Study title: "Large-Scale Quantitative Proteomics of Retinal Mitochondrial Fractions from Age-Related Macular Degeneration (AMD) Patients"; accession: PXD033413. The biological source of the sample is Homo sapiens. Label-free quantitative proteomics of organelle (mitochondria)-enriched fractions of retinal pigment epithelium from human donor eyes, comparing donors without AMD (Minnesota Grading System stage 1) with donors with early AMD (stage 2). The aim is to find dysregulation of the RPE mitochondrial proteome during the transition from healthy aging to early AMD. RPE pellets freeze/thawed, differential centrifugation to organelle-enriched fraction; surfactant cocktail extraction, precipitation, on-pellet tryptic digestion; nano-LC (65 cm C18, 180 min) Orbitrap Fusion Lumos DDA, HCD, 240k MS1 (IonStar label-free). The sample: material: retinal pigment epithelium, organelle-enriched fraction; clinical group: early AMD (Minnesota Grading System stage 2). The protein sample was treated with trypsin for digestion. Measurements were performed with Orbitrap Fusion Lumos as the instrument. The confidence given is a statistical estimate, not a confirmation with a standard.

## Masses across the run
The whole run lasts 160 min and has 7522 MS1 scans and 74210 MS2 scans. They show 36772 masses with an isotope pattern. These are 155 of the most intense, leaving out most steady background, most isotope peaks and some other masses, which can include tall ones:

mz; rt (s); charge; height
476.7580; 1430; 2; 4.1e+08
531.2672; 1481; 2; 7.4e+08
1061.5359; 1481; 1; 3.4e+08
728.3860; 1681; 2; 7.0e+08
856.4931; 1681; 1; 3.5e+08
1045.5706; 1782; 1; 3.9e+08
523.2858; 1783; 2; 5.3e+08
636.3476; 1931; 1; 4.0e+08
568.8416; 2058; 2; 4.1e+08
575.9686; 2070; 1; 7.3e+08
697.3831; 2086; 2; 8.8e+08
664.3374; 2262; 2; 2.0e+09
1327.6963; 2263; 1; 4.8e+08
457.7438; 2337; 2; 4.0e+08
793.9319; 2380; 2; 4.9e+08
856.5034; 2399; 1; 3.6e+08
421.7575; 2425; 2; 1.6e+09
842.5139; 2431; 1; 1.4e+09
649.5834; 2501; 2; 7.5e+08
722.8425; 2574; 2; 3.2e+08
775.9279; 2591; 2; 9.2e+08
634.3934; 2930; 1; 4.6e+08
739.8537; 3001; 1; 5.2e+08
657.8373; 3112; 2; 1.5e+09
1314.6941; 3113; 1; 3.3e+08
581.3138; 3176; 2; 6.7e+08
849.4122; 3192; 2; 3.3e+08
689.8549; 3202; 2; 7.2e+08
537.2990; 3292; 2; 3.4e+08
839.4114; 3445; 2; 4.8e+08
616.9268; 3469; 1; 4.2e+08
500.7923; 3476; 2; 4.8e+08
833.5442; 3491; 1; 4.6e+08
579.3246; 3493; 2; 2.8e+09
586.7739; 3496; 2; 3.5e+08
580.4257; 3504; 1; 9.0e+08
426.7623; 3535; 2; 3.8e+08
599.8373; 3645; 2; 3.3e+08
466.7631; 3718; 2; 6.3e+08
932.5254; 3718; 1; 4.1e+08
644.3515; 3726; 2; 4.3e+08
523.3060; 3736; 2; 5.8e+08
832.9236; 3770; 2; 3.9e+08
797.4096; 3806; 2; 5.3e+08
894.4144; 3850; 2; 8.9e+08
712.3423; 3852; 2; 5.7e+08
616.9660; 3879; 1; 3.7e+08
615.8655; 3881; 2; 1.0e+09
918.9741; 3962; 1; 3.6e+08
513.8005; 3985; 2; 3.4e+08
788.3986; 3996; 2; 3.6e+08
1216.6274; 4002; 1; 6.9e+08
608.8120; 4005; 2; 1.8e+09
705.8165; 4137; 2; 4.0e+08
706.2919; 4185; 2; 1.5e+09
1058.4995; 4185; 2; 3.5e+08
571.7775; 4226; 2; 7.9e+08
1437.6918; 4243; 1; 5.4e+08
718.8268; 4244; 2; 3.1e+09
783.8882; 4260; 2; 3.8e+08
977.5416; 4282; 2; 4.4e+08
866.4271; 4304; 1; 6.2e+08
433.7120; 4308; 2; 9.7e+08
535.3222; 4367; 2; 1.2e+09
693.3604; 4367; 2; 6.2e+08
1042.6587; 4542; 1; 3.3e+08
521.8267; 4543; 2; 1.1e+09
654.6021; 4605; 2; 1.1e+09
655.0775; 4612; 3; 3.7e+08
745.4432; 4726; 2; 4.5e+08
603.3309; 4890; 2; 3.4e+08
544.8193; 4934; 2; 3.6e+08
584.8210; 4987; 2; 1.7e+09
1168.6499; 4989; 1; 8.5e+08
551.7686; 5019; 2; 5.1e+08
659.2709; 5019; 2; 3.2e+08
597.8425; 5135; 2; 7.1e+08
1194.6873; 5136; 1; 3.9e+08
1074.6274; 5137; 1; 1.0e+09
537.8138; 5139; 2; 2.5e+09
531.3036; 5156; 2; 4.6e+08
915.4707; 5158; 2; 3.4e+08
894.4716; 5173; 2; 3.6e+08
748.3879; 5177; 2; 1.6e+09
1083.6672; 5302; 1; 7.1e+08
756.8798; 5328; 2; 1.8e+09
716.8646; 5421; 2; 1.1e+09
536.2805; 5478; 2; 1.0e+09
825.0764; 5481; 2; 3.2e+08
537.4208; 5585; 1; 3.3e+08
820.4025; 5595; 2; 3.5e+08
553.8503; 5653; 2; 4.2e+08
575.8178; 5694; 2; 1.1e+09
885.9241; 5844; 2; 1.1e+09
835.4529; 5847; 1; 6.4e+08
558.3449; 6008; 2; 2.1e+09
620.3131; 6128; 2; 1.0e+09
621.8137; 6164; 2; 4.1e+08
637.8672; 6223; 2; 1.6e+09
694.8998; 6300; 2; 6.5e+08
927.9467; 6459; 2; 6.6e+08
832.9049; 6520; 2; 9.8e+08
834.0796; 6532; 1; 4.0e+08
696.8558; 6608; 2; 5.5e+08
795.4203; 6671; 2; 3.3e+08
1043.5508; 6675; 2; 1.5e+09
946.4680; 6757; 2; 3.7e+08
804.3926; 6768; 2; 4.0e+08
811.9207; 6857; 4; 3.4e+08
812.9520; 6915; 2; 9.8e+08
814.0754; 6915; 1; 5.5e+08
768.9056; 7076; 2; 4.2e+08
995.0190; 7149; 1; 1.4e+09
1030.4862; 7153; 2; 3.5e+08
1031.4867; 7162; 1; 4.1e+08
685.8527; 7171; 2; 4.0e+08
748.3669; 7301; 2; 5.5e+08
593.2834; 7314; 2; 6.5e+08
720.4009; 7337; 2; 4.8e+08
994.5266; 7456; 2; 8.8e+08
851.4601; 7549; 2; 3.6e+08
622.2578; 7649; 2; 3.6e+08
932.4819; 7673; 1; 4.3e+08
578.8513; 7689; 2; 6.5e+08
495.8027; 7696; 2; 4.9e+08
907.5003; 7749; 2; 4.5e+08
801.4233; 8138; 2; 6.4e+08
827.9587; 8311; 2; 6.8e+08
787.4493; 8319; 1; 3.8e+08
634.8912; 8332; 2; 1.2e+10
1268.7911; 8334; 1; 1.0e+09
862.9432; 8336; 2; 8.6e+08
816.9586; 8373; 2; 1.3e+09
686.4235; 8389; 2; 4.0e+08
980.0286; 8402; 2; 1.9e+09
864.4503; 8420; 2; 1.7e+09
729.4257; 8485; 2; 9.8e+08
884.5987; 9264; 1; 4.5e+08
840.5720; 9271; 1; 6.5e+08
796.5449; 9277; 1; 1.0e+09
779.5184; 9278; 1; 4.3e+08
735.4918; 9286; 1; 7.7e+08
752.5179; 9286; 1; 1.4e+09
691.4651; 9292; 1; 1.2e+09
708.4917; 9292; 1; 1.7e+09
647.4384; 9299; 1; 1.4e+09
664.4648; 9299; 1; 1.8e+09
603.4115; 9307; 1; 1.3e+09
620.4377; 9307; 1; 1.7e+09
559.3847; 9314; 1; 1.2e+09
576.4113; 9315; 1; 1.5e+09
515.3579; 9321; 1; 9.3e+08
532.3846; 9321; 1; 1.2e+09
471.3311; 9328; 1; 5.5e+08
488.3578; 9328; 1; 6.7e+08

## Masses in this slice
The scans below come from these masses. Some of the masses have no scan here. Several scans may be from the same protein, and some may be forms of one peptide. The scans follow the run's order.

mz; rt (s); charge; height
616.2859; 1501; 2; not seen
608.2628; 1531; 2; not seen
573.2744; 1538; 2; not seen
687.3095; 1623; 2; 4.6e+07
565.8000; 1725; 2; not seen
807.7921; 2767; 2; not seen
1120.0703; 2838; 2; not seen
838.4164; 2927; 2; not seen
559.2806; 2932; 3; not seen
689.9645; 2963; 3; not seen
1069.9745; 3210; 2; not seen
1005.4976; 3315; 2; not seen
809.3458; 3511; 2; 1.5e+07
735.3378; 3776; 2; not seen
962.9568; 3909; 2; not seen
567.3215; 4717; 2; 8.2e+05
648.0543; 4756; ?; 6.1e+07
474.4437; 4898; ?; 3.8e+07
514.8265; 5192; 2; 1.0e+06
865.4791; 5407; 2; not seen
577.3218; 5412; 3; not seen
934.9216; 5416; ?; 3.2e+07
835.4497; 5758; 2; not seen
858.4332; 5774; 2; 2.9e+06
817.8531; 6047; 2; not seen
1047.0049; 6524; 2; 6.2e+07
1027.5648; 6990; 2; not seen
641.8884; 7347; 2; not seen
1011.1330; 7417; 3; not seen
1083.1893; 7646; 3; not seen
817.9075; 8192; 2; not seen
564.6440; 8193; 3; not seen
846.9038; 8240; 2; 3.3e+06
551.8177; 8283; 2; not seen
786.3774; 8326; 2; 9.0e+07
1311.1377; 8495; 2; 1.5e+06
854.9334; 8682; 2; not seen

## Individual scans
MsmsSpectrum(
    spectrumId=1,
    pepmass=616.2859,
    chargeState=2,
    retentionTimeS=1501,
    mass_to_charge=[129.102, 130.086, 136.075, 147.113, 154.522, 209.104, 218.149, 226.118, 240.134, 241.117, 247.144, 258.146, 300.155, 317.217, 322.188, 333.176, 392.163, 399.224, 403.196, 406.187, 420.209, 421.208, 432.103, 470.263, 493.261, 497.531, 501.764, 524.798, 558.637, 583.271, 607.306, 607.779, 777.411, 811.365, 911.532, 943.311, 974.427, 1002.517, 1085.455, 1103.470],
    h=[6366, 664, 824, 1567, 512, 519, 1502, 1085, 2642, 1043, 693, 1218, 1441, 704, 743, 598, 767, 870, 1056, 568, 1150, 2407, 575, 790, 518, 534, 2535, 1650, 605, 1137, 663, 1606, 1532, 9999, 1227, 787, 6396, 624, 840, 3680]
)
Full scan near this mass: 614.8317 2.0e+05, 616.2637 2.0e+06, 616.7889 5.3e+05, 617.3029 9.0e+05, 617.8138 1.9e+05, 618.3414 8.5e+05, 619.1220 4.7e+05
Ion assignments:
* 147.113 = y1 +K
* 333.176 = y3 +GE
* 420.209 = y4 +S
* 583.271 = y5 +Y
* 811.365 = y7 +PM
* 406.187 = y7^2
* 974.427 = y8 +Y
* 1103.470 = y9 +E
* 258.146 = b2 +KE
* 421.208 = b3 +Y
* 1085.455 = b9
* 129.102 = y1-18
* 130.086 = y1-17
* 240.134 = b2-18
* 241.117 = b2-17
* 403.196 = b3-18
* 607.779 = parent-17^2
* 392.163 = int YPM
* 136.075 = imm Y
Peptide call: KEYPMYSGEK (confidence 0.99)
Source protein: All-trans-retinol 13,14-reductase (RETSAT, Q6NUM9)

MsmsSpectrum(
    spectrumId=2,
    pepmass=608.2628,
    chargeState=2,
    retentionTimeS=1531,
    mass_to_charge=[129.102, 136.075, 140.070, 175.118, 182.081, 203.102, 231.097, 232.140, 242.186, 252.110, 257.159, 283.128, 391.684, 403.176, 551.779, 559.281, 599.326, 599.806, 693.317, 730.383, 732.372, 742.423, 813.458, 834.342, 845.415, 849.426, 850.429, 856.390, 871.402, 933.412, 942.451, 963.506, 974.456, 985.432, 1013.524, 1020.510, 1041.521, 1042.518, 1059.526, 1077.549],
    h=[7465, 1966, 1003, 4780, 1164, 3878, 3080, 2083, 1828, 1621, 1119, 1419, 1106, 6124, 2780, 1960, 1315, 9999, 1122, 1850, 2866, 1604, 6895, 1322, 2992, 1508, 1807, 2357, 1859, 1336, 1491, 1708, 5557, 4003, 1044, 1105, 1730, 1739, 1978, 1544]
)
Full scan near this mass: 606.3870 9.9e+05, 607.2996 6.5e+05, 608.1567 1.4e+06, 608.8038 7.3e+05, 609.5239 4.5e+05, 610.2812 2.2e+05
Ion assignments:
* 693.317 = y6
* 856.390 = y7 +Y
* 985.432 = y8 +E
* 231.097 = b2 +TE
* 129.102 = y1-18
* 203.102 = a2
* 136.075 = imm Y
Peptide call: TEEYDTQAMK (confidence 0.75); else other (confidence 0.25)
Source protein: Lipid scramblase CLPTM1L (CLPTM1L, Q96KA5), if the peptide is right

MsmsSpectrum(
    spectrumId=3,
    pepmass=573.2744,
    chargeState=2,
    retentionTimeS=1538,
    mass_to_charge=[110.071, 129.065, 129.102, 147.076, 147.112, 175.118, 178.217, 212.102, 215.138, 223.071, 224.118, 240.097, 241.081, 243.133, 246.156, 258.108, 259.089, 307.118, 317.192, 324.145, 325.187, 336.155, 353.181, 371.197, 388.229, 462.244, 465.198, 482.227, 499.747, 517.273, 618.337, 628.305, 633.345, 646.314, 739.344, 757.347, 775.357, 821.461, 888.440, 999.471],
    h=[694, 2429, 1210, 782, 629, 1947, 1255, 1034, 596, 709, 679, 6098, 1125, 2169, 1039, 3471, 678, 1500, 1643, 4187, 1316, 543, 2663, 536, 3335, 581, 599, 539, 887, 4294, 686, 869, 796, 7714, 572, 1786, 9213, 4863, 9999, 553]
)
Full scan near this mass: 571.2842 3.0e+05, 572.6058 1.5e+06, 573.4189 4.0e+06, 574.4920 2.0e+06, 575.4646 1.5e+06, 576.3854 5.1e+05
Ion assignments:
* 175.118 = y1 +R
* 246.156 = y2 +A
* 317.192 = y3 +A
* 388.229 = y4 +A
* 517.273 = y5 +E
* 646.314 = y6 +E
* 775.357 = y7 +E
* 888.440 = y8 +L
* 258.108 = b2 +EQ
* 628.305 = y6-18
* 757.347 = y7-18
* 999.471 = y9-17
* 499.747 = y9-18^2
* 240.097 = b2-18
* 241.081 = b2-17
* 353.181 = b3-18
* 482.227 = b4-18
* 215.138 = int LE-28
* 243.133 = int LE
Peptide call: EQLEEEAAAR (confidence 0.99)
Source protein: Myosin-14 (MYH14, Q7Z406)

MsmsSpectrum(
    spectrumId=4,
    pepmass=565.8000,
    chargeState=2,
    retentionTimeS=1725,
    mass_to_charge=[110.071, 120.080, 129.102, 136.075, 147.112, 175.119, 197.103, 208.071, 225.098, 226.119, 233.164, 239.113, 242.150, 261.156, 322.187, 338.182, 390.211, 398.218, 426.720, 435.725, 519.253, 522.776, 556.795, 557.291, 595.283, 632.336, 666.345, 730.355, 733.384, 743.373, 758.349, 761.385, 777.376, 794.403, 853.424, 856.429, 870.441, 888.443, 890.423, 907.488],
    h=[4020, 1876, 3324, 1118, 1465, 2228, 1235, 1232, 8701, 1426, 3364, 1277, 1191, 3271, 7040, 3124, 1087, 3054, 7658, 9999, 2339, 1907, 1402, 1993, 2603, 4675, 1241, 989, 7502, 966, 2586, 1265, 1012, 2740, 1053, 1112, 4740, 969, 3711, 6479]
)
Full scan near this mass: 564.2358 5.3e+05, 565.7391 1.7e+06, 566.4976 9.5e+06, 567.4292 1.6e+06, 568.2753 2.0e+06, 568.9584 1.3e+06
Ion assignments:
* 175.119 = y1 +R
* 390.211 = y3 +SQ
* 519.253 = y4 +E
* 632.336 = y5 +L
* 733.384 = y6 +T
* 870.441 = y7 +H
* 435.725 = y7^2
* 398.218 = b3 +FIH
* 853.424 = y7-17
* 426.720 = y7-18^2
* 233.164 = a2
* 556.795 = parent-18^2
* 557.291 = parent-17^2
* 239.113 = int HT
* 110.071 = imm H
* 120.080 = imm F
Peptide call: FIHTLESQR (confidence 0.99)
Source protein: Plexin-B1 (PLXNB1, O43157)
Probably co-isolated: SHLQEYLNK, 2+, precursor 566.29. Ions: y1 147.112, b2 225.098, y2 261.156, b3 338.182, b5 595.283, y5 666.345, b6 758.349, y6 794.403, y7 907.488

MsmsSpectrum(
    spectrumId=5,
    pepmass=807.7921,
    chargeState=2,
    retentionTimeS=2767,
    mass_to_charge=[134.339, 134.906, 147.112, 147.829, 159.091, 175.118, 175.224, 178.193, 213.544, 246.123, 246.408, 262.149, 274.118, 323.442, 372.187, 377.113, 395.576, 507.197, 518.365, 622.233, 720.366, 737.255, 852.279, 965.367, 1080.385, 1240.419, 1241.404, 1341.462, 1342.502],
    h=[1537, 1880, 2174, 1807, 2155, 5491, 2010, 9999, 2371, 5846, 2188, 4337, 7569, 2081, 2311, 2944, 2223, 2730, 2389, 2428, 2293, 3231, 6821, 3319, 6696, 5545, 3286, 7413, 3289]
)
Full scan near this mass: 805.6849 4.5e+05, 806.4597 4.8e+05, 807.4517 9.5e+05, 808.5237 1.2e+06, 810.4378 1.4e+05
Ion assignments:
* 175.118 = y1 +R
* 507.197 = y4 +C[Carbamidomethyl]GD
* 622.233 = y5 +D
* 737.255 = y6 +D
* 852.279 = y7 +D
* 965.367 = y8 +L
* 1080.385 = y9 +D
* 1240.419 = y10 +C[Carbamidomethyl]
* 1341.462 = y11 +T
* 274.118 = b2 +SW
* 246.123 = a2
* 377.113 = int TC[Carbamidomethyl]D
* 159.091 = imm W
Peptide call: SWTC[Carbamidomethyl]DLDDDC[Carbamidomethyl]GDR (confidence 0.99)
Source protein: Prolow-density lipoprotein receptor-related protein 1 (LRP1, Q07954)

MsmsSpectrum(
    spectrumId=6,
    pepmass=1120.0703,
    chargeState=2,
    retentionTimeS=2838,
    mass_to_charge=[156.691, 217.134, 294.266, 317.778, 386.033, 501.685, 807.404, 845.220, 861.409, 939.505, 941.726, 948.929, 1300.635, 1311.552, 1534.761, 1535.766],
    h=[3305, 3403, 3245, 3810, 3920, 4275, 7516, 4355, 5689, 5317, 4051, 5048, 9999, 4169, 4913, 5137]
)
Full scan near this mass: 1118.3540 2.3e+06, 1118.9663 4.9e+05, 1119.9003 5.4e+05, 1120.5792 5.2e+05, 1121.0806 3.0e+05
Ion assignments:
* 939.505 = y8
* 807.404 = b7
* 1535.766 = b13
* 217.134 = a2
Peptide call: MLSSPKYSLYEVHVSGERR as its M+1 isotope (confidence 0.60); else other (confidence 0.40)
Source protein: Afadin (AFDN, P55196), if the peptide is right

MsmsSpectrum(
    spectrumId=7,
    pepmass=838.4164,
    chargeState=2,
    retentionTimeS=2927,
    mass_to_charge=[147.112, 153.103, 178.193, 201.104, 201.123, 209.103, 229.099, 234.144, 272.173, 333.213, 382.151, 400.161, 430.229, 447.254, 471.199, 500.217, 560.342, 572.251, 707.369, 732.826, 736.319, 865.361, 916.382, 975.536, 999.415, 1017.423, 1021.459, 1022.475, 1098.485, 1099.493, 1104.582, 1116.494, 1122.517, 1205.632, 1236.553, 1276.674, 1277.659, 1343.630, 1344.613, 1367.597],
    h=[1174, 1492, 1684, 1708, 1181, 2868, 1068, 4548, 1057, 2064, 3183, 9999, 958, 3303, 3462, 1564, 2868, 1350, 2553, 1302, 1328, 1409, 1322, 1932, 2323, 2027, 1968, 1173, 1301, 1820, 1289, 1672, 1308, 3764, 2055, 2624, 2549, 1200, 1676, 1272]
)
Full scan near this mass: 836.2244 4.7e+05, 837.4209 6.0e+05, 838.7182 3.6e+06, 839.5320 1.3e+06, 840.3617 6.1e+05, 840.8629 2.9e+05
Ion assignments:
* 147.112 = y1 +K
* 234.144 = y2 +S
* 333.213 = y3 +V
* 447.254 = y4 +N
* 560.342 = y5 +L
* 975.536 = y9
* 1104.582 = y10 +E
* 1205.632 = y11 +T
* 1276.674 = y12 +A
* 707.369 = y13^2 +H
* 400.161 = b3 +DFH
* 471.199 = b4 +A
* 572.251 = b5 +T
* 916.382 = b8 +ESQ
* 1017.423 = b9 +T
* 1116.494 = b10 +V
* 1343.630 = b12 +LN
* 430.229 = y4-17
* 382.151 = b3-18
* 999.415 = b9-18
* 500.217 = b9-18^2
* 1098.485 = b10-18
* 201.123 = int TV
* 209.103 = int HA
Peptide call: DFHATESQTVLNVSK (confidence 0.99)
Source protein: GRAM domain-containing protein 2B (GRAMD2B, Q96HH9)

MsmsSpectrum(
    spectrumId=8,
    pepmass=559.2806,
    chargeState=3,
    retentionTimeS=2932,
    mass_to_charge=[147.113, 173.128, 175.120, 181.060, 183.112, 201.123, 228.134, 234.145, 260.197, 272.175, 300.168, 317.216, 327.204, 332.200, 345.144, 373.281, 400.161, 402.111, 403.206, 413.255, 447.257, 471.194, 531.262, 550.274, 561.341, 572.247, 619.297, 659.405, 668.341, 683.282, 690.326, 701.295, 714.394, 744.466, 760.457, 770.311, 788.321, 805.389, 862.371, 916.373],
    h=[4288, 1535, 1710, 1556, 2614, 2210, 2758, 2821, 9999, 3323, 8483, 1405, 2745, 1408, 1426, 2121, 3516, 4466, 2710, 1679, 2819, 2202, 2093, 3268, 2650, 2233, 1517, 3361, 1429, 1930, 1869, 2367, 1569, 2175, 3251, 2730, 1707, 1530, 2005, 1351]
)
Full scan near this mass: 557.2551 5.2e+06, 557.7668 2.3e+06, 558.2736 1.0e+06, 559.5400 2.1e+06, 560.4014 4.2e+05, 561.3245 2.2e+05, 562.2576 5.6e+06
The same neutral mass as scan 7, in a different charge state and at about the same time. Recurring here: scan 7's b3, b4, b5, b8, y1, y2 and y4.
Ion assignments:
* 147.113 = y1 +K
* 234.145 = y2 +S
* 447.257 = y4 +NV
* 659.405 = y6 +VL
* 760.457 = y7 +T
* 400.161 = b3 +DFH
* 471.194 = b4 +A
* 572.247 = b5 +T
* 701.295 = b6 +E
* 788.321 = b7 +S
* 916.373 = b8 +Q
* 683.282 = b6-18
* 770.311 = b7-18
* 327.204 = int VLN
Peptide call: DFHATESQTVLNVSK (confidence 0.99)
Source protein: GRAM domain-containing protein 2B (GRAMD2B, Q96HH9)

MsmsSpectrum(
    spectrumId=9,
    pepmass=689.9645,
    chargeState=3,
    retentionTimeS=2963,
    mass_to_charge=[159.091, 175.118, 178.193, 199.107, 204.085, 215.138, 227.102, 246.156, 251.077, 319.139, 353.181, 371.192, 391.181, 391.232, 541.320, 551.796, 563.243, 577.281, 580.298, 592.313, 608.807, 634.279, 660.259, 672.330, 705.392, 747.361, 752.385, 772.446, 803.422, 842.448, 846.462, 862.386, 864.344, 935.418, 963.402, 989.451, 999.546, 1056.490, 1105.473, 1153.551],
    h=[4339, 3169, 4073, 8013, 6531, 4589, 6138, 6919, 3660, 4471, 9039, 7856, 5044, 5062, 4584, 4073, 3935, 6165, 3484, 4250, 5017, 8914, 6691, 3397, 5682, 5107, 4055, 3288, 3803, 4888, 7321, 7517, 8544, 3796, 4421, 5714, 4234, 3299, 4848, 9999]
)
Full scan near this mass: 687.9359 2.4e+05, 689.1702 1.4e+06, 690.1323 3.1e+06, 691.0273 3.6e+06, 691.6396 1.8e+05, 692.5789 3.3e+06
Ion assignments:
* 175.118 = y1 +R
* 246.156 = y2 +A
* 563.243 = y5 +DSD
* 634.279 = y6 +A
* 747.361 = y7 +L
* 862.386 = y8 +D
* 1105.473 = y10 +NE
* 660.259 = b6
* 864.344 = b8 +FG
* 963.402 = b9 +V
* 935.418 = a9
Peptide call: GDRSEDFGVNEDLADSDAR (confidence 0.99)
Source protein: Annexin A1 (ANXA1, P04083)

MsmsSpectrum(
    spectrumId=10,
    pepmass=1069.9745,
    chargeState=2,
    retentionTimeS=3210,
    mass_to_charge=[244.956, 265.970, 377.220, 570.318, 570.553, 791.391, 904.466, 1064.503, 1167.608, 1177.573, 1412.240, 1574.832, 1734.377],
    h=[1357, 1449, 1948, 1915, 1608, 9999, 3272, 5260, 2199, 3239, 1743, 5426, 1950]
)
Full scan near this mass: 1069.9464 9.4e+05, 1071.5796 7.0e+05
Ion assignments:
* 377.220 = y3 +TTR
* 791.391 = y7
* 904.466 = y8 +L
* 1064.503 = y9 +C[Carbamidomethyl]
* 1177.573 = y10 +L
Peptide call: SVNNGDC[Carbamidomethyl]SQLC[Carbamidomethyl]LPTSETTR (confidence 0.90)
Source protein: Prolow-density lipoprotein receptor-related protein 1 (LRP1, Q07954)

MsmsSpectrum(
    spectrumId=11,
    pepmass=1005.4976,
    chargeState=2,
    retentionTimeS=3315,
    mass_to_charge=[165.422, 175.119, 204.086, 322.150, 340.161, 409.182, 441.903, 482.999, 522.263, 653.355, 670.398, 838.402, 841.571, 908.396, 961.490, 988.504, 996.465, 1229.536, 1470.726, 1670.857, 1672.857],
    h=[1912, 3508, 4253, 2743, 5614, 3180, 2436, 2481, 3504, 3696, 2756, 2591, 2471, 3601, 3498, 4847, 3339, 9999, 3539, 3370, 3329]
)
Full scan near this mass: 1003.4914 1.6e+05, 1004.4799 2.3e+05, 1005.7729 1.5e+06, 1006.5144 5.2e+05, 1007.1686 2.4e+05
Ion assignments:
* 908.396 = y8
* 1229.536 = y11 +PHS
* 1470.726 = y13 +LK
* 1670.857 = y15 +SI
* 340.161 = b3 +NPQ
* 653.355 = b6 +SIL
* 322.150 = b3-18
* 409.182 = b4-18
* 522.263 = b5-18
* 838.402 = b15-17^2
Peptide call: NPQSILKPHSPTYNDEGL (confidence 0.90)
Source protein: Ubiquinol-cytochrome c reductase complex assembly factor 1 (UQCC1, Q9NVA1)

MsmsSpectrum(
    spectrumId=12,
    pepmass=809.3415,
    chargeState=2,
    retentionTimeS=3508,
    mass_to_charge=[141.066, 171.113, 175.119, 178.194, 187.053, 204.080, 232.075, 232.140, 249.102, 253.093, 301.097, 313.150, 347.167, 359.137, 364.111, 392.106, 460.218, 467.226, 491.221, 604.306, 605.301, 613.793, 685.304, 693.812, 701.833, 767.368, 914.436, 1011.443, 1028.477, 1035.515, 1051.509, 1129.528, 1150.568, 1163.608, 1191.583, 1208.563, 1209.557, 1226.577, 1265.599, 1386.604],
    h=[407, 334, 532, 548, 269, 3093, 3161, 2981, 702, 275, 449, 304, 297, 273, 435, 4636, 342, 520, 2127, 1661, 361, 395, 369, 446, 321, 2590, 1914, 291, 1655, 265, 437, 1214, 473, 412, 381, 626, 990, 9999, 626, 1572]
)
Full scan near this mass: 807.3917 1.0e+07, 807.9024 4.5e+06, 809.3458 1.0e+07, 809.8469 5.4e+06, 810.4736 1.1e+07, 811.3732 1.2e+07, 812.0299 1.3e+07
Ion assignments:
* 175.119 = y1 +R
* 232.140 = y2 +G
* 347.167 = y3 +D
* 491.221 = y5 +GS
* 604.306 = y6 +L
* 767.368 = y7 +Y
* 914.436 = y8 +F
* 1028.477 = y9 +N
* 1129.528 = y10 +T
* 1226.577 = y11 +P
* 613.793 = y11^2
* 1386.604 = y12 +C[Carbamidomethyl]
* 693.812 = y12^2
* 232.075 = b2 +C[Carbamidomethyl]A
* 392.106 = b3 +C[Carbamidomethyl]
* 1011.443 = y9-17
* 1208.563 = y11-18
* 1209.557 = y11-17
* 204.080 = a2
* 364.111 = a3
* 171.113 = int LG
* 313.150 = int PTN
* 359.137 = int C[Carbamidomethyl]PT
* 460.218 = int PTNF
Peptide call: C[Carbamidomethyl]AC[Carbamidomethyl]PTNFYLGSDGR (confidence 0.99)
Source protein: Prolow-density lipoprotein receptor-related protein 1 (LRP1, Q07954)
Probably co-isolated: LTHDVELNLDYER, 2+, precursor 808.90. Ions: b4 467.226, y8 1051.509, b10 1150.568, y10 1265.599

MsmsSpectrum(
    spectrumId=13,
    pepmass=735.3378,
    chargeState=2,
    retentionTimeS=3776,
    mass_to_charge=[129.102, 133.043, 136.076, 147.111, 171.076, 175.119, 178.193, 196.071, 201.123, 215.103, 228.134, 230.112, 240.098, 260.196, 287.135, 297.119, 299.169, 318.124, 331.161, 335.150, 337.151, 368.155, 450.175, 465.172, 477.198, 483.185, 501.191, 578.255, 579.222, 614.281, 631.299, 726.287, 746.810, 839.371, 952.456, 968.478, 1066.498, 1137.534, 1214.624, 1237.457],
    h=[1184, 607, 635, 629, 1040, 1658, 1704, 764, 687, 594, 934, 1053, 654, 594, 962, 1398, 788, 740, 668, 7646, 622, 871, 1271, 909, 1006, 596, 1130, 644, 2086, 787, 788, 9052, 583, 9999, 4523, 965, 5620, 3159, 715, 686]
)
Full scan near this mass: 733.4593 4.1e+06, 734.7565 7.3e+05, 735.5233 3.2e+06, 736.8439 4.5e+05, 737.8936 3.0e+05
Ion assignments:
* 175.119 = y1 +R
* 335.150 = y2 +C[Carbamidomethyl]
* 450.175 = y3 +D
* 579.222 = y4 +E
* 726.287 = y5 +F
* 839.371 = y6 +I
* 952.456 = y7 +L
* 1066.498 = y8 +N
* 1137.534 = y9 +A
* 631.299 = b7
* 318.124 = y2-17
* 501.191 = b6-17
* 614.281 = b7-17
* 228.134 = int NL
* 287.135 = int TAN
* 299.169 = int ANL
* 133.043 = imm C(cam)
Peptide call: GSSTANLIFEDC[Carbamidomethyl]R (confidence 0.99)
Source protein: Short-chain specific acyl-CoA dehydrogenase, mitochondrial (ACADS, P16219)

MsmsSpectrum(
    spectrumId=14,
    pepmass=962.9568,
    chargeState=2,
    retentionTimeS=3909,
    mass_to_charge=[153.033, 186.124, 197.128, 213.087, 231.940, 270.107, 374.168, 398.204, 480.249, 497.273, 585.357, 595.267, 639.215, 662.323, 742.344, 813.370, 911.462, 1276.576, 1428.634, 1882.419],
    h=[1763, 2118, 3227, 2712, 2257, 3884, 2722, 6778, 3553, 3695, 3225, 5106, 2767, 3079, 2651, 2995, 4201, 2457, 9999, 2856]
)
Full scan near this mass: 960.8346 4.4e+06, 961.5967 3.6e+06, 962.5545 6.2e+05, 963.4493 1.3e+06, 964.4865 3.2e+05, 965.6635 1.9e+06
Ion assignments:
* 480.249 = y4
* 595.267 = y5 +N[Deamidated]
* 742.344 = y6 +F
* 813.370 = y7 +A
* 1428.634 = y12
* 197.128 = b2 +VP
* 497.273 = b5 +DGK
* 186.124 = int GK
* 213.087 = int PD
* 270.107 = int PDG
* 398.204 = int PDGK
Peptide call: VPDGKPENQFAFN[Deamidated]GEFK (confidence 0.90)
Source protein: Inorganic pyrophosphatase 2, mitochondrial (PPA2, Q9H2U2)

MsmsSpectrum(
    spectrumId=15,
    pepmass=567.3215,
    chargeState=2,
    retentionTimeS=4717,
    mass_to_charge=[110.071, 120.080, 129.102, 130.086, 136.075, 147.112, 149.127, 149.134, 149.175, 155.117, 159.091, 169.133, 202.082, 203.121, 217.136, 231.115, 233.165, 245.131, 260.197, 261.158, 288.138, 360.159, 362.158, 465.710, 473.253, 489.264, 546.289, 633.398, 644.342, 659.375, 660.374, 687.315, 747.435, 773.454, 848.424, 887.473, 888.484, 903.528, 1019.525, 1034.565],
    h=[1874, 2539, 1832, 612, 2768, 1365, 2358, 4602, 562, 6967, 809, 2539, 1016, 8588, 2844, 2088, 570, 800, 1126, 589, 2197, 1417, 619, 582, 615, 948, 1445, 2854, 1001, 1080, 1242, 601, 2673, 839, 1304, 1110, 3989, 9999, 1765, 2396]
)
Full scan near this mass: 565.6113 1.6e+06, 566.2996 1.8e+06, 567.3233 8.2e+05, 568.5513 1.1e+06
Ion assignments:
* 147.112 = y1 +K
* 260.197 = y2 +L
* 633.398 = y5 +PYI
* 747.435 = y6 +N
* 903.528 = y8 +GV
* 1034.565 = y9 +M
* 231.115 = b2 +VM
* 288.138 = b3 +G
* 129.102 = y1-18
* 130.086 = y1-17
* 203.121 = a2
* 136.075 = imm Y
Peptide call: VMGVNPYILK (confidence 0.99)
Source protein: Ubiquinol-cytochrome c reductase complex assembly factor 1 (UQCC1, Q9NVA1)
Probably co-isolated: IMDLLGDQVK, 2+, precursor 566.31. Ions: b2 245.131, b3 360.159, y4 489.264, y5 546.289, y6 659.375

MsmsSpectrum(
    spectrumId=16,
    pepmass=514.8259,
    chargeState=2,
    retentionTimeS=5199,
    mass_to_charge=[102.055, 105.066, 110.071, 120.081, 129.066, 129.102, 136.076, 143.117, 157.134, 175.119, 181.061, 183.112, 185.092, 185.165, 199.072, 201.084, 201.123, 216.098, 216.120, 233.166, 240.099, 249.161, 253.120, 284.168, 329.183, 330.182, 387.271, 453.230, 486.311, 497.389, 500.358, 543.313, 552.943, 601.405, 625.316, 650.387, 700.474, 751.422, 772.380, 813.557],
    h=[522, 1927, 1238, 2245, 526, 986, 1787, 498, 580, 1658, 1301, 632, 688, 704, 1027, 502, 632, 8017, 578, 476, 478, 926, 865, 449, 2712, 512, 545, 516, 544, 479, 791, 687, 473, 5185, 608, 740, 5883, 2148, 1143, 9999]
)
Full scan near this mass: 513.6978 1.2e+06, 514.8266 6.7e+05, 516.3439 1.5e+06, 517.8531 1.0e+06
Ion assignments:
* 175.119 = y1 +R
* 387.271 = y3 +LV
* 500.358 = y4 +L
* 601.405 = y5 +T
* 700.474 = y6 +V
* 813.557 = y7 +L
* 216.098 = b2 +SQ
* 329.183 = b3 +L
* 199.072 = b2-17
* 183.112 = int VT-18
* 201.123 = int VT
Peptide call: SQLVTLLVR (confidence 0.99)
Source protein: H(+)/Cl(-) exchange transporter 6 (CLCN6, P51797)

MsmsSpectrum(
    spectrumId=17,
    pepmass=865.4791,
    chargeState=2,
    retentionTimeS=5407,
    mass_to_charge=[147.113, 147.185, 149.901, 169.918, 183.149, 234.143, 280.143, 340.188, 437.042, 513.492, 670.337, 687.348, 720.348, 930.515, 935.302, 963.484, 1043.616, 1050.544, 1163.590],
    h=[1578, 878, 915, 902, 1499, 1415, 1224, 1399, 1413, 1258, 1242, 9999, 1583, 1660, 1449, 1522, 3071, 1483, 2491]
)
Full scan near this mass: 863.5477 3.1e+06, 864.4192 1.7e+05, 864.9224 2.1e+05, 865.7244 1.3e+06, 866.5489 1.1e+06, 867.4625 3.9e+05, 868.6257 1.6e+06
Ion assignments:
* 147.113 = y1 +K
* 234.143 = y2 +S
* 687.348 = y7
* 963.484 = y9 +YL
* 1050.544 = y10 +S
* 1163.590 = y11 +I
* 930.515 = b8
* 1043.616 = b9 +L
* 340.188 = int PEL
Peptide call: KPELVISYLPPGMASK (confidence 0.90)
Source protein: General transcription factor II-I (GTF2I, P78347)

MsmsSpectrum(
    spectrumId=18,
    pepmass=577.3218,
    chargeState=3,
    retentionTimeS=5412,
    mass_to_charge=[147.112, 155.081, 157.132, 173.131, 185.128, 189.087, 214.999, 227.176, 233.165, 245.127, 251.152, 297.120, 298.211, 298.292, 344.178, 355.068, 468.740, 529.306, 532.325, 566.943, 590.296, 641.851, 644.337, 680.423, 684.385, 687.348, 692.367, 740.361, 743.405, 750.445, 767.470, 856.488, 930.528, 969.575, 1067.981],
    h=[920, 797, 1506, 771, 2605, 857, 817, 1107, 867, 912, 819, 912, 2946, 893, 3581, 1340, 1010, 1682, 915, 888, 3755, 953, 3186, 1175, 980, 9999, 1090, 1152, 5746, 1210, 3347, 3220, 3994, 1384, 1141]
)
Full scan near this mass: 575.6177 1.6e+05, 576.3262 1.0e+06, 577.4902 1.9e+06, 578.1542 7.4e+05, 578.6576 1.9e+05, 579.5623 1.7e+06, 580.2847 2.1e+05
The same neutral mass as scan 17, at another charge and at about the same time. Recurring here: that scan's b8, y1 and y7.
Ion assignments:
* 147.112 = y1 +K
* 590.296 = y6
* 687.348 = y7 +P
* 344.178 = y7^2
* 767.470 = b7
* 930.528 = b8 +Y
* 750.445 = b7-17
* 155.081 = int PG
Peptide call: KPELVISYLPPGMASK (confidence 0.90)
Source protein: General transcription factor II-I (GTF2I, P78347)
Probably co-isolated: LALLVDTVGPR, 2+, precursor 577.35. Ions: b2 185.128, b3 298.211, y5 529.306, y6 644.337, y7 743.405, y8 856.488, y9 969.575

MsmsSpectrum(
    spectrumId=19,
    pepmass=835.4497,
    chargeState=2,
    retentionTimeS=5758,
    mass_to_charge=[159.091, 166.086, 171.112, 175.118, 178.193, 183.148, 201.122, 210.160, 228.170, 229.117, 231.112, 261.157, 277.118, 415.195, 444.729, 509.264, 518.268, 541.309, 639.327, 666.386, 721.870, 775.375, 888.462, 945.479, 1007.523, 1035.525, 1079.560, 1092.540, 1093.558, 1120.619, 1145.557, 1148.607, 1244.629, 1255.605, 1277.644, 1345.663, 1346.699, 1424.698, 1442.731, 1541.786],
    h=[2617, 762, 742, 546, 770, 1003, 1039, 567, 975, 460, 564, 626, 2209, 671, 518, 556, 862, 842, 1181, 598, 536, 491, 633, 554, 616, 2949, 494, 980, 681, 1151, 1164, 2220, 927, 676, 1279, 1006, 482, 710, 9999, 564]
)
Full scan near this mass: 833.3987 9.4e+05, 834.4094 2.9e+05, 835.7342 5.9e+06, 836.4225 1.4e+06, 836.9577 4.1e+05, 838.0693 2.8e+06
Ion assignments:
* 166.086 = y1 +F
* 1145.557 = y9
* 1244.629 = y10 +V
* 1345.663 = y11 +T
* 1442.731 = y12 +P
* 721.870 = y12^2
* 1541.786 = y13 +V
* 228.170 = b2 +KV
* 277.118 = y2-18
* 1424.698 = y12-18
* 210.160 = b2-18
* 201.122 = int TV
* 261.157 = int FI
* 541.309 = int PTVSR
Peptide call: KVPTVSRPYSFIEF (confidence 0.90)
Source protein: Vesicle-trafficking protein SEC22b (SEC22B, O75396)

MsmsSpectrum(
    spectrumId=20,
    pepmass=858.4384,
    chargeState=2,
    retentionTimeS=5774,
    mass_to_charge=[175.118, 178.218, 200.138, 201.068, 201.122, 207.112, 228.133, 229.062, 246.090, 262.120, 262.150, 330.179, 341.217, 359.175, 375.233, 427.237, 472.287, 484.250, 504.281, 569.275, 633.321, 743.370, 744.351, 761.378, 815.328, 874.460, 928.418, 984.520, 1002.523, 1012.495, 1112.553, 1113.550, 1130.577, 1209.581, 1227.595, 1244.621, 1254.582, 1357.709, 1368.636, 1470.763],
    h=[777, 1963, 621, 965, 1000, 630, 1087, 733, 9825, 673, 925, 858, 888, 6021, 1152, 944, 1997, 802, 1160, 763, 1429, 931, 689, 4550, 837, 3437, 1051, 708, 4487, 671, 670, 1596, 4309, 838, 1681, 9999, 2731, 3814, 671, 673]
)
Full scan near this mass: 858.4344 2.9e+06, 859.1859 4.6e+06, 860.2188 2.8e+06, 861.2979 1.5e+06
Ion assignments:
* 175.118 = y1 +R
* 262.150 = y2 +S
* 375.233 = y3 +L
* 504.281 = y4 +E
* 633.321 = y5 +E
* 761.378 = y6 +Q
* 874.460 = y7 +I
* 1002.523 = y8 +Q
* 1130.577 = y9 +Q
* 1244.621 = y10 +N
* 1357.709 = y11 +L
* 246.090 = b2 +MN
* 359.175 = b3 +L
* 743.370 = y6-18
* 744.351 = y6-17
* 984.520 = y8-18
* 1112.553 = y9-18
* 1113.550 = y9-17
* 1227.595 = y10-17
* 229.062 = b2-17
* 569.275 = b5-17
* 200.138 = int NL-28
* 201.122 = int LS
* 228.133 = int NL
* 341.217 = int NLL
* 484.250 = int LNQQ
Peptide call: MNLLNQQIQEELSR (confidence 0.99)
Source protein: Golgin subfamily B member 1 (GOLGB1, Q14789)

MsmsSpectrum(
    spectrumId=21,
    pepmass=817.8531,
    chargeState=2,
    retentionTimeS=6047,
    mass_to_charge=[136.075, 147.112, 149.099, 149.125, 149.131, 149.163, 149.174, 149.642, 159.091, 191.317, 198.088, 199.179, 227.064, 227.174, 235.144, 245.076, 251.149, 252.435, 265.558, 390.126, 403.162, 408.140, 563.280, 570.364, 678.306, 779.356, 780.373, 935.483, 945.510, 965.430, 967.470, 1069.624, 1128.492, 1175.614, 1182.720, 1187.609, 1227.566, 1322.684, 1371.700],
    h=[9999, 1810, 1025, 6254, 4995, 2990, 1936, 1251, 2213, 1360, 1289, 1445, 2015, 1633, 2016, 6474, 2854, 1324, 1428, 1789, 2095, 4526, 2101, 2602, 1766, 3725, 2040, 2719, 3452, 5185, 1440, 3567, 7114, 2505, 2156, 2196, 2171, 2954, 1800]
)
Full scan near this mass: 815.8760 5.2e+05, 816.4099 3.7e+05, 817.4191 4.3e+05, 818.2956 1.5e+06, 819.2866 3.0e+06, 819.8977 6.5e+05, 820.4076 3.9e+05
Ion assignments:
* 147.112 = y1 +K
* 563.280 = y4 +WET
* 678.306 = y5 +D
* 779.356 = y6 +T
* 965.430 = y7 +W
* 1128.492 = y8 +Y
* 1227.566 = y9 +V
* 245.076 = b2 +ED
* 408.140 = b3 +Y
* 227.064 = b2-18
* 390.126 = b3-18
* 403.162 = int WTD
* 136.075 = imm Y
* 159.091 = imm W
Peptide call: EDYVYWTDWETK (confidence 0.99)
Source protein: Prolow-density lipoprotein receptor-related protein 1 (LRP1, Q07954)

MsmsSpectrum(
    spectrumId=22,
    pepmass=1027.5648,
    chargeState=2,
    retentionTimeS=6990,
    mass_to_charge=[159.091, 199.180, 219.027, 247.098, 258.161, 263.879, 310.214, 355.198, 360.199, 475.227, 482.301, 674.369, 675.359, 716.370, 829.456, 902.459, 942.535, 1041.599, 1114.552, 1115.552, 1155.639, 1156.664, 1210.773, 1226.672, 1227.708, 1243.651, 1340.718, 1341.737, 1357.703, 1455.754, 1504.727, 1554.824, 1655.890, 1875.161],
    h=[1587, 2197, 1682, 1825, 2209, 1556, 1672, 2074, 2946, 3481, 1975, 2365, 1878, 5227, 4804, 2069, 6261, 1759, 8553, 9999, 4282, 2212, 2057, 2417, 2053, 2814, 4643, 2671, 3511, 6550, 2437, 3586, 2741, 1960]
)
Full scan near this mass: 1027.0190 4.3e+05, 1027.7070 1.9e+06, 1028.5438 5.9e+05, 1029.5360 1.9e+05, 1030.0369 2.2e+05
Ion assignments:
* 360.199 = y3 +NAR
* 475.227 = y4 +D
* 716.370 = y6 +QI
* 829.456 = y7 +L
* 942.535 = y8 +L
* 1041.599 = y9 +V
* 1155.639 = y10 +N
* 1226.672 = y11 +A
* 1340.718 = y12 +N
* 1455.754 = y13 +D
* 1554.824 = y14 +V
* 1655.890 = y15 +T
* 310.214 = b3-18
* 482.301 = b5-18
* 199.180 = a2
Peptide call: ILTATVDNANVLLQIDNAR (confidence 0.99)
Source protein: Keratin, type I cytoskeletal 14 (KRT14, P02533) (or a close relative), a common contaminant

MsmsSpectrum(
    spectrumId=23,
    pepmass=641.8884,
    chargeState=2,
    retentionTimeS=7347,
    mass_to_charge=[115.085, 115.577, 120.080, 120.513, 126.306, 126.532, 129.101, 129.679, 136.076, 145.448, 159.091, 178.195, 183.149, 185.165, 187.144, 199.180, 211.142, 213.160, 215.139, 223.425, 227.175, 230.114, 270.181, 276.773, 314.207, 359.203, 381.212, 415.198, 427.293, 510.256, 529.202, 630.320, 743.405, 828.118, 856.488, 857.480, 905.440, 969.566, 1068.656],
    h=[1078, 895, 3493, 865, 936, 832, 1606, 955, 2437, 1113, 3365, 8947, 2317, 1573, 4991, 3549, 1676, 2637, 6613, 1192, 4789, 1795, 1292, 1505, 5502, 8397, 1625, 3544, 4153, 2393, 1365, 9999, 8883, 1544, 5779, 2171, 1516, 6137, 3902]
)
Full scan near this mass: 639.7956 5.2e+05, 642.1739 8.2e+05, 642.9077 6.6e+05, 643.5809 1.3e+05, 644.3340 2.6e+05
Ion assignments:
* 359.203 = y3 +PSR
* 630.320 = y6 +GVD
* 743.405 = y7 +L
* 856.488 = y8 +L
* 969.566 = y9 +L
* 215.139 = b2 +TL
* 314.207 = b3 +V
* 427.293 = b4 +L
* 187.144 = a2
* 185.165 = int LV-28
* 199.180 = int LL-28
* 213.160 = int LV
* 227.175 = int LL
* 270.181 = int LGV
Peptide call: TLVLLLGVDPSR (confidence 0.99)
Source protein: Serine/threonine-protein kinase mTOR (MTOR, P42345)

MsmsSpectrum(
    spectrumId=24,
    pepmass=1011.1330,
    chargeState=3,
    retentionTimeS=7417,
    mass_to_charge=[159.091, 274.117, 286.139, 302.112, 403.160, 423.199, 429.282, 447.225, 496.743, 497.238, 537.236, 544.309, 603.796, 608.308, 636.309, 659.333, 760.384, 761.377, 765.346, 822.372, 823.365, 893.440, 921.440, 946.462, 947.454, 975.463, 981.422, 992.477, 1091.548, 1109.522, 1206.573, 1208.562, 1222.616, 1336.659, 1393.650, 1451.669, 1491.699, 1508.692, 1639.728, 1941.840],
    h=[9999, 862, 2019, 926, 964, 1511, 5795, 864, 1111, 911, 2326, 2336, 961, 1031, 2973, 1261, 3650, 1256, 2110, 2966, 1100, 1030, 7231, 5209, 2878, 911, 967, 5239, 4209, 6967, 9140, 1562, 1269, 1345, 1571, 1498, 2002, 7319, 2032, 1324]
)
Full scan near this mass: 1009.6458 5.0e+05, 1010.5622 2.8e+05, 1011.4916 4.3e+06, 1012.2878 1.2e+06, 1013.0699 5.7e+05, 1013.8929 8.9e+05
Ion assignments:
* 429.282 = y4
* 544.309 = y5 +D
* 659.333 = y6 +D
* 760.384 = y7 +T
* 946.462 = y8 +W
* 1109.522 = y9 +Y
* 1222.616 = y10 +L
* 1336.659 = y11 +N
* 1451.669 = y12 +D
* 1508.692 = y13 +G
* 1639.728 = y14 +M
* 286.139 = b3 +DGI
* 423.199 = b4 +H
* 537.236 = b5 +N
* 636.309 = b6 +V
* 765.346 = b7 +E
* 822.372 = b8 +G
* 921.440 = b9 +V
* 992.477 = b10 +A
* 496.743 = b10^2
* 1091.548 = b11 +V
* 1206.573 = b12 +D
* 603.796 = b12^2
* 975.463 = b10-17
* 893.440 = a9
* 274.117 = int DW-28
* 302.112 = int DW
* 403.160 = int WTD
* 159.091 = imm W
Peptide call: DGIHNVEGVAVDWMGDNLYWTDDGPKK (confidence 0.99)
Source protein: Prolow-density lipoprotein receptor-related protein 1 (LRP1, Q07954)

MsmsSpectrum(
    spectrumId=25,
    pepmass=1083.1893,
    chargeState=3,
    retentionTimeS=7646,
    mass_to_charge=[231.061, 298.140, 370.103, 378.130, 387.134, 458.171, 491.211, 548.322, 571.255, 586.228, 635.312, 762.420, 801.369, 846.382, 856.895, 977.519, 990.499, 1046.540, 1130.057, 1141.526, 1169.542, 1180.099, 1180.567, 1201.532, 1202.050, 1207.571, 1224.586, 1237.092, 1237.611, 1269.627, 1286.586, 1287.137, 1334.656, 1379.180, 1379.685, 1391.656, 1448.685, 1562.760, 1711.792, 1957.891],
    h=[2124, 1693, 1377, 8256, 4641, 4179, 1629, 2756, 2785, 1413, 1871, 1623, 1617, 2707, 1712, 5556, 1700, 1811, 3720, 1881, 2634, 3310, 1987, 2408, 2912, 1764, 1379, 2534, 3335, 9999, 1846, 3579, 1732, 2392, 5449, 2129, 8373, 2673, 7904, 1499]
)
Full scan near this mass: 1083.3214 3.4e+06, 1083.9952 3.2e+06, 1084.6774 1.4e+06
Ion assignments:
* 1269.627 = y10
* 635.312 = y10^2
* 1711.792 = y14
* 1130.057 = y19^2
* 1237.092 = y21^2 +DV
* 1379.180 = y24^2 +GQV
* 231.061 = b2 +DD
* 378.130 = b3 +F
* 491.211 = b4 +L
* 548.322 = int PLSHL
* 1379.685 = y24^2 iso1
Peptide call: DDFLGQVDVPLSHLPTEDPTMERPYTFK (confidence 0.90)
Source protein: E3 ubiquitin-protein ligase NEDD4-like (NEDD4L, Q96PU5)

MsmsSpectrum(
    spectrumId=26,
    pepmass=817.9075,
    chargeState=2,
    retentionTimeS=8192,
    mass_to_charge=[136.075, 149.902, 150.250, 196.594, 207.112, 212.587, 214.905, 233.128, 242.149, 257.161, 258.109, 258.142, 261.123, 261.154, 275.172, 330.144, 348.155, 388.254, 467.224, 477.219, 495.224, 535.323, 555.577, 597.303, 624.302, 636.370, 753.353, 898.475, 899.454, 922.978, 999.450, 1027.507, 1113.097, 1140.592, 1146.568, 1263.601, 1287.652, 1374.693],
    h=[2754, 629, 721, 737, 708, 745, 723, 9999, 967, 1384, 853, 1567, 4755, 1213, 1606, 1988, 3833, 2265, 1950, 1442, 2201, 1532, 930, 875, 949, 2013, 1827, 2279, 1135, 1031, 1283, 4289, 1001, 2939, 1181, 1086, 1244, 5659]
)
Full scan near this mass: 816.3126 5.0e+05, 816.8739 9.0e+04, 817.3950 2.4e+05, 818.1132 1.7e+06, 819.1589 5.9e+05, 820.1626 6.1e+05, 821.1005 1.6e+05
Ion assignments:
* 275.172 = y2 +QK
* 388.254 = y3 +I
* 535.323 = y4 +F
* 636.370 = y5 +T
* 1027.507 = y8 +EFD
* 1140.592 = y9 +I
* 1287.652 = y10 +F
* 1374.693 = y11 +S
* 261.123 = b2 +PY
* 348.155 = b3 +S
* 495.224 = b4 +F
* 999.450 = b8
* 257.161 = y2-18
* 258.142 = y2-17
* 330.144 = b3-18
* 233.128 = a2
* 467.224 = a4
* 242.149 = int IQ
* 136.075 = imm Y
Peptide call: PYSFIEFDTFIQK (confidence 0.99)
Source protein: Vesicle-trafficking protein SEC22b (SEC22B, O75396)

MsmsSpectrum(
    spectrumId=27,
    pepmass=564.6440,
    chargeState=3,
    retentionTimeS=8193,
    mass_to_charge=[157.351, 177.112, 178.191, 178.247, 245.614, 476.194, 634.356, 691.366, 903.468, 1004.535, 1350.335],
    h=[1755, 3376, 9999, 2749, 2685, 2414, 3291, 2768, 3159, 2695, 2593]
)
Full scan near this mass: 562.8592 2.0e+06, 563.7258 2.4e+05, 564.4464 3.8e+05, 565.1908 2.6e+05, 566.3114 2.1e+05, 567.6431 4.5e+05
Ion assignments:
* 903.468 = y9
* 1004.535 = y10 +T
Peptide call: VSFLQITGGALEESLK (confidence 0.60); else other (confidence 0.40)
Source protein: Transmembrane protein 135 (TMEM135, Q86UB9), if the peptide is right

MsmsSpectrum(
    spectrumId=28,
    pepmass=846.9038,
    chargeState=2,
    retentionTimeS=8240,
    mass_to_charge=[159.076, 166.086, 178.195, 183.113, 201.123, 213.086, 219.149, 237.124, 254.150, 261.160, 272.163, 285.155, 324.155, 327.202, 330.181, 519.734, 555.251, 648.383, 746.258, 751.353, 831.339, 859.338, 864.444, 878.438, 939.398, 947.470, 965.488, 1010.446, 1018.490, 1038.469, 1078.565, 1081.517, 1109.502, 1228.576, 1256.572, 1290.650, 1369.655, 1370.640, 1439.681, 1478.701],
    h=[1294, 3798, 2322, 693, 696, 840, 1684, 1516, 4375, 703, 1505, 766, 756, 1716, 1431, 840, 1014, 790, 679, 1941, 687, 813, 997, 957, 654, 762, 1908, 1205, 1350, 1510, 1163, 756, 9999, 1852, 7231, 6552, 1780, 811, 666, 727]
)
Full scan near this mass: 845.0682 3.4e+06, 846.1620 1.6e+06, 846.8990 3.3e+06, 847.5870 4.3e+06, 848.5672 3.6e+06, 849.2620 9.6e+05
Ion assignments:
* 166.086 = y1 +F
* 237.124 = y2 +A
* 324.155 = y3 +S
* 285.155 = b3 +VAN
* 648.383 = b6 +ILH
* 878.438 = b8 +DD
* 1038.469 = b9 +C[Carbamidomethyl]
* 519.734 = b9^2
* 1109.502 = b10 +A
* 555.251 = b10^2
* 1256.572 = b11 +F
* 1369.655 = b12 +L
* 1228.576 = a11
* 159.076 = int SA
* 183.113 = int LS-18
* 201.123 = int LS
* 261.160 = int FL
Peptide call: VANILHDDC[Carbamidomethyl]AFLSAF (confidence 0.99)
Source protein: Endoplasmic reticulum resident protein 44 (ERP44, Q9BS26)

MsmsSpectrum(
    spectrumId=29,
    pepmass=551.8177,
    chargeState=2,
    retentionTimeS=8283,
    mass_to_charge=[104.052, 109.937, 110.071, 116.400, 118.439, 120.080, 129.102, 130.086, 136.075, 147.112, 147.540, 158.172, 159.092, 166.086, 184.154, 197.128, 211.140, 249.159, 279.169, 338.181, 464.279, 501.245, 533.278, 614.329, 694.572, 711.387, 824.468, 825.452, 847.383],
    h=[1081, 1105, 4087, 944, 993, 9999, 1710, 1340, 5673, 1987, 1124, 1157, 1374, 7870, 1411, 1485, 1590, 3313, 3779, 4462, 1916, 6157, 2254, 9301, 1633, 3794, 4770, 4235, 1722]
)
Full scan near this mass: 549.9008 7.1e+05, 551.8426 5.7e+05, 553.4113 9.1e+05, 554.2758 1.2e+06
Ion assignments:
* 166.086 = y1 +F
* 279.169 = y2 +L
* 338.181 = b3 +TVH
* 501.245 = b4 +Y
* 614.329 = b5 +L
* 711.387 = b6 +P
* 824.468 = b7 +I
* 110.071 = imm H
* 120.080 = imm F
* 136.075 = imm Y
Peptide call: TVHYLPILF (confidence 0.99)
Source protein: Lipid scramblase CLPTM1L (CLPTM1L, Q96KA5)

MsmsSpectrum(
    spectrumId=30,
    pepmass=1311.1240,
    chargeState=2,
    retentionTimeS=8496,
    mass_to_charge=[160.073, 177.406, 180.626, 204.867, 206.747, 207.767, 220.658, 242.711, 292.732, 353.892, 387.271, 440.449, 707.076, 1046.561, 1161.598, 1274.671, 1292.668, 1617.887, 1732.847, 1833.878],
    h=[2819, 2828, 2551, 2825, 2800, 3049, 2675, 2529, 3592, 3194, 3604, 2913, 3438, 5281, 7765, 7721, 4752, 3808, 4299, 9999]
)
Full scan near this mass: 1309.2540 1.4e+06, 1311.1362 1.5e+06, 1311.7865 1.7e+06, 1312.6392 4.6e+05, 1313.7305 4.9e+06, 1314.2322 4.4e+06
Ion assignments:
* 387.271 = y3 +VLR
* 1046.561 = y9
* 1161.598 = y10 +D
* 1274.671 = y11 +L
* 1732.847 = y15
* 1833.878 = y16 +T
Peptide call: ALSC[Carbamidomethyl]QEVTDDEVLDASC[Carbamidomethyl]LLDVLR (confidence 0.90)
Source protein: Ubiquitin carboxyl-terminal hydrolase 30 (USP30, Q70CQ3)

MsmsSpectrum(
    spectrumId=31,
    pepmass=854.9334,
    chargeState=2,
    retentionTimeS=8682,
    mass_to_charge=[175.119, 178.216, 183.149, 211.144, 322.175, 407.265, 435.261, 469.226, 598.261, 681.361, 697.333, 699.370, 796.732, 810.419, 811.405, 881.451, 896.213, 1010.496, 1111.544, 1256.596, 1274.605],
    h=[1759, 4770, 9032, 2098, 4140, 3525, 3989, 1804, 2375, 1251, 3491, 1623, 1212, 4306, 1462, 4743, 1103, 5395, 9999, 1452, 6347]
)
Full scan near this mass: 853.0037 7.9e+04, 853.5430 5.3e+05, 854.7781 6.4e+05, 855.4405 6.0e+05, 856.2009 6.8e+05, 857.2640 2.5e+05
Ion assignments:
* 175.119 = y1 +R
* 469.226 = y3 +MY
* 598.261 = y4 +E
* 697.333 = y5 +V
* 810.419 = y6 +I
* 881.451 = y7 +A
* 1010.496 = y8 +E
* 1111.544 = y9 +T
* 1274.605 = y10 +Y
* 322.175 = b3 +[Gln->pyro-Glu]-QLP
* 435.261 = b4 +I
* 699.370 = b6 +YT
* 1256.596 = y10-18
* 681.361 = b6-18
* 407.265 = a4
* 183.149 = int LP-28
* 211.144 = int LP
Peptide call: [Gln->pyro-Glu]-QLPIYTEAIVEMYR (confidence 0.99)
Source protein: Myosin-14 (MYH14, Q7Z406)

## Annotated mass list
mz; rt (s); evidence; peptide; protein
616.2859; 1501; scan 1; KEYPMYSGEK; RETSAT
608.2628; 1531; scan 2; TEEYDTQAMK (uncertain); CLPTM1L, if the peptide is right
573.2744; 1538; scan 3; EQLEEEAAAR; MYH14
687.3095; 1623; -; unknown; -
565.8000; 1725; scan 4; FIHTLESQR; PLXNB1
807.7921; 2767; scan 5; SWTC[Carbamidomethyl]DLDDDC[Carbamidomethyl]GDR; LRP1
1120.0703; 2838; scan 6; MLSSPKYSLYEVHVSGERR as its M+1 isotope (uncertain); AFDN, if the peptide is right
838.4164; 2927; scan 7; DFHATESQTVLNVSK; GRAMD2B
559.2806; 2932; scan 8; DFHATESQTVLNVSK; GRAMD2B
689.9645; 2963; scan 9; GDRSEDFGVNEDLADSDAR; ANXA1
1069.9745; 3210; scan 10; SVNNGDC[Carbamidomethyl]SQLC[Carbamidomethyl]LPTSETTR; LRP1
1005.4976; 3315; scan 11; NPQSILKPHSPTYNDEGL; UQCC1
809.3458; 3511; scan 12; C[Carbamidomethyl]AC[Carbamidomethyl]PTNFYLGSDGR; LRP1
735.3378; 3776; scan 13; GSSTANLIFEDC[Carbamidomethyl]R; ACADS
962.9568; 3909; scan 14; VPDGKPENQFAFN[Deamidated]GEFK; PPA2
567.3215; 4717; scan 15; VMGVNPYILK; UQCC1
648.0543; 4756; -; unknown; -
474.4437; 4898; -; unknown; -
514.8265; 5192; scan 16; SQLVTLLVR; CLCN6
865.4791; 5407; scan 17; KPELVISYLPPGMASK; GTF2I
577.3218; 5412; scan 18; KPELVISYLPPGMASK; GTF2I
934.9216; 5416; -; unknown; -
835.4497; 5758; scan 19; KVPTVSRPYSFIEF; SEC22B
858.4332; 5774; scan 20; MNLLNQQIQEELSR; GOLGB1
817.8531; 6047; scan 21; EDYVYWTDWETK; LRP1
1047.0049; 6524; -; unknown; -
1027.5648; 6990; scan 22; ILTATVDNANVLLQIDNAR; KRT14 (or a close relative), a contaminant
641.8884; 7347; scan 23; TLVLLLGVDPSR; MTOR
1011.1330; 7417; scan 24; DGIHNVEGVAVDWMGDNLYWTDDGPKK; LRP1
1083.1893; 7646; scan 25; DDFLGQVDVPLSHLPTEDPTMERPYTFK; NEDD4L
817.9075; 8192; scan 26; PYSFIEFDTFIQK; SEC22B
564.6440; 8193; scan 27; VSFLQITGGALEESLK (uncertain); TMEM135, if the peptide is right
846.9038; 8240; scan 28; VANILHDDC[Carbamidomethyl]AFLSAF; ERP44
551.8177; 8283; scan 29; TVHYLPILF; CLPTM1L
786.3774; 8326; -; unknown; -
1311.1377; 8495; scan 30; ALSC[Carbamidomethyl]QEVTDDEVLDASC[Carbamidomethyl]LLDVLR; USP30
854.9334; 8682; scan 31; [Gln->pyro-Glu]-QLPIYTEAIVEMYR; MYH14

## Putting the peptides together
- Scans 3 and 31: 2 peptides of Myosin-14 (MYH14, Q7Z406). These scans cover residues 150-163 and 1367-1376 of its 1995 residues.
- Scans 5, 10, 12, 21 and 24: 5 peptides of Prolow-density lipoprotein receptor-related protein 1 (LRP1, Q07954). These scans cover residues 599-625, 952-964, 1851-1869, 3241-3252 and 3315-3328 of its 4544 residues.
- Scans 11 and 15: 2 peptides of Ubiquinol-cytochrome c reductase complex assembly factor 1 (UQCC1, Q9NVA1). These scans cover residues 189-198 and 282-299 of its 299 residues.
- Scans 19 and 26: 2 peptides of Vesicle-trafficking protein SEC22b (SEC22B, O75396). These scans cover residues 102-121 of its 215 residues.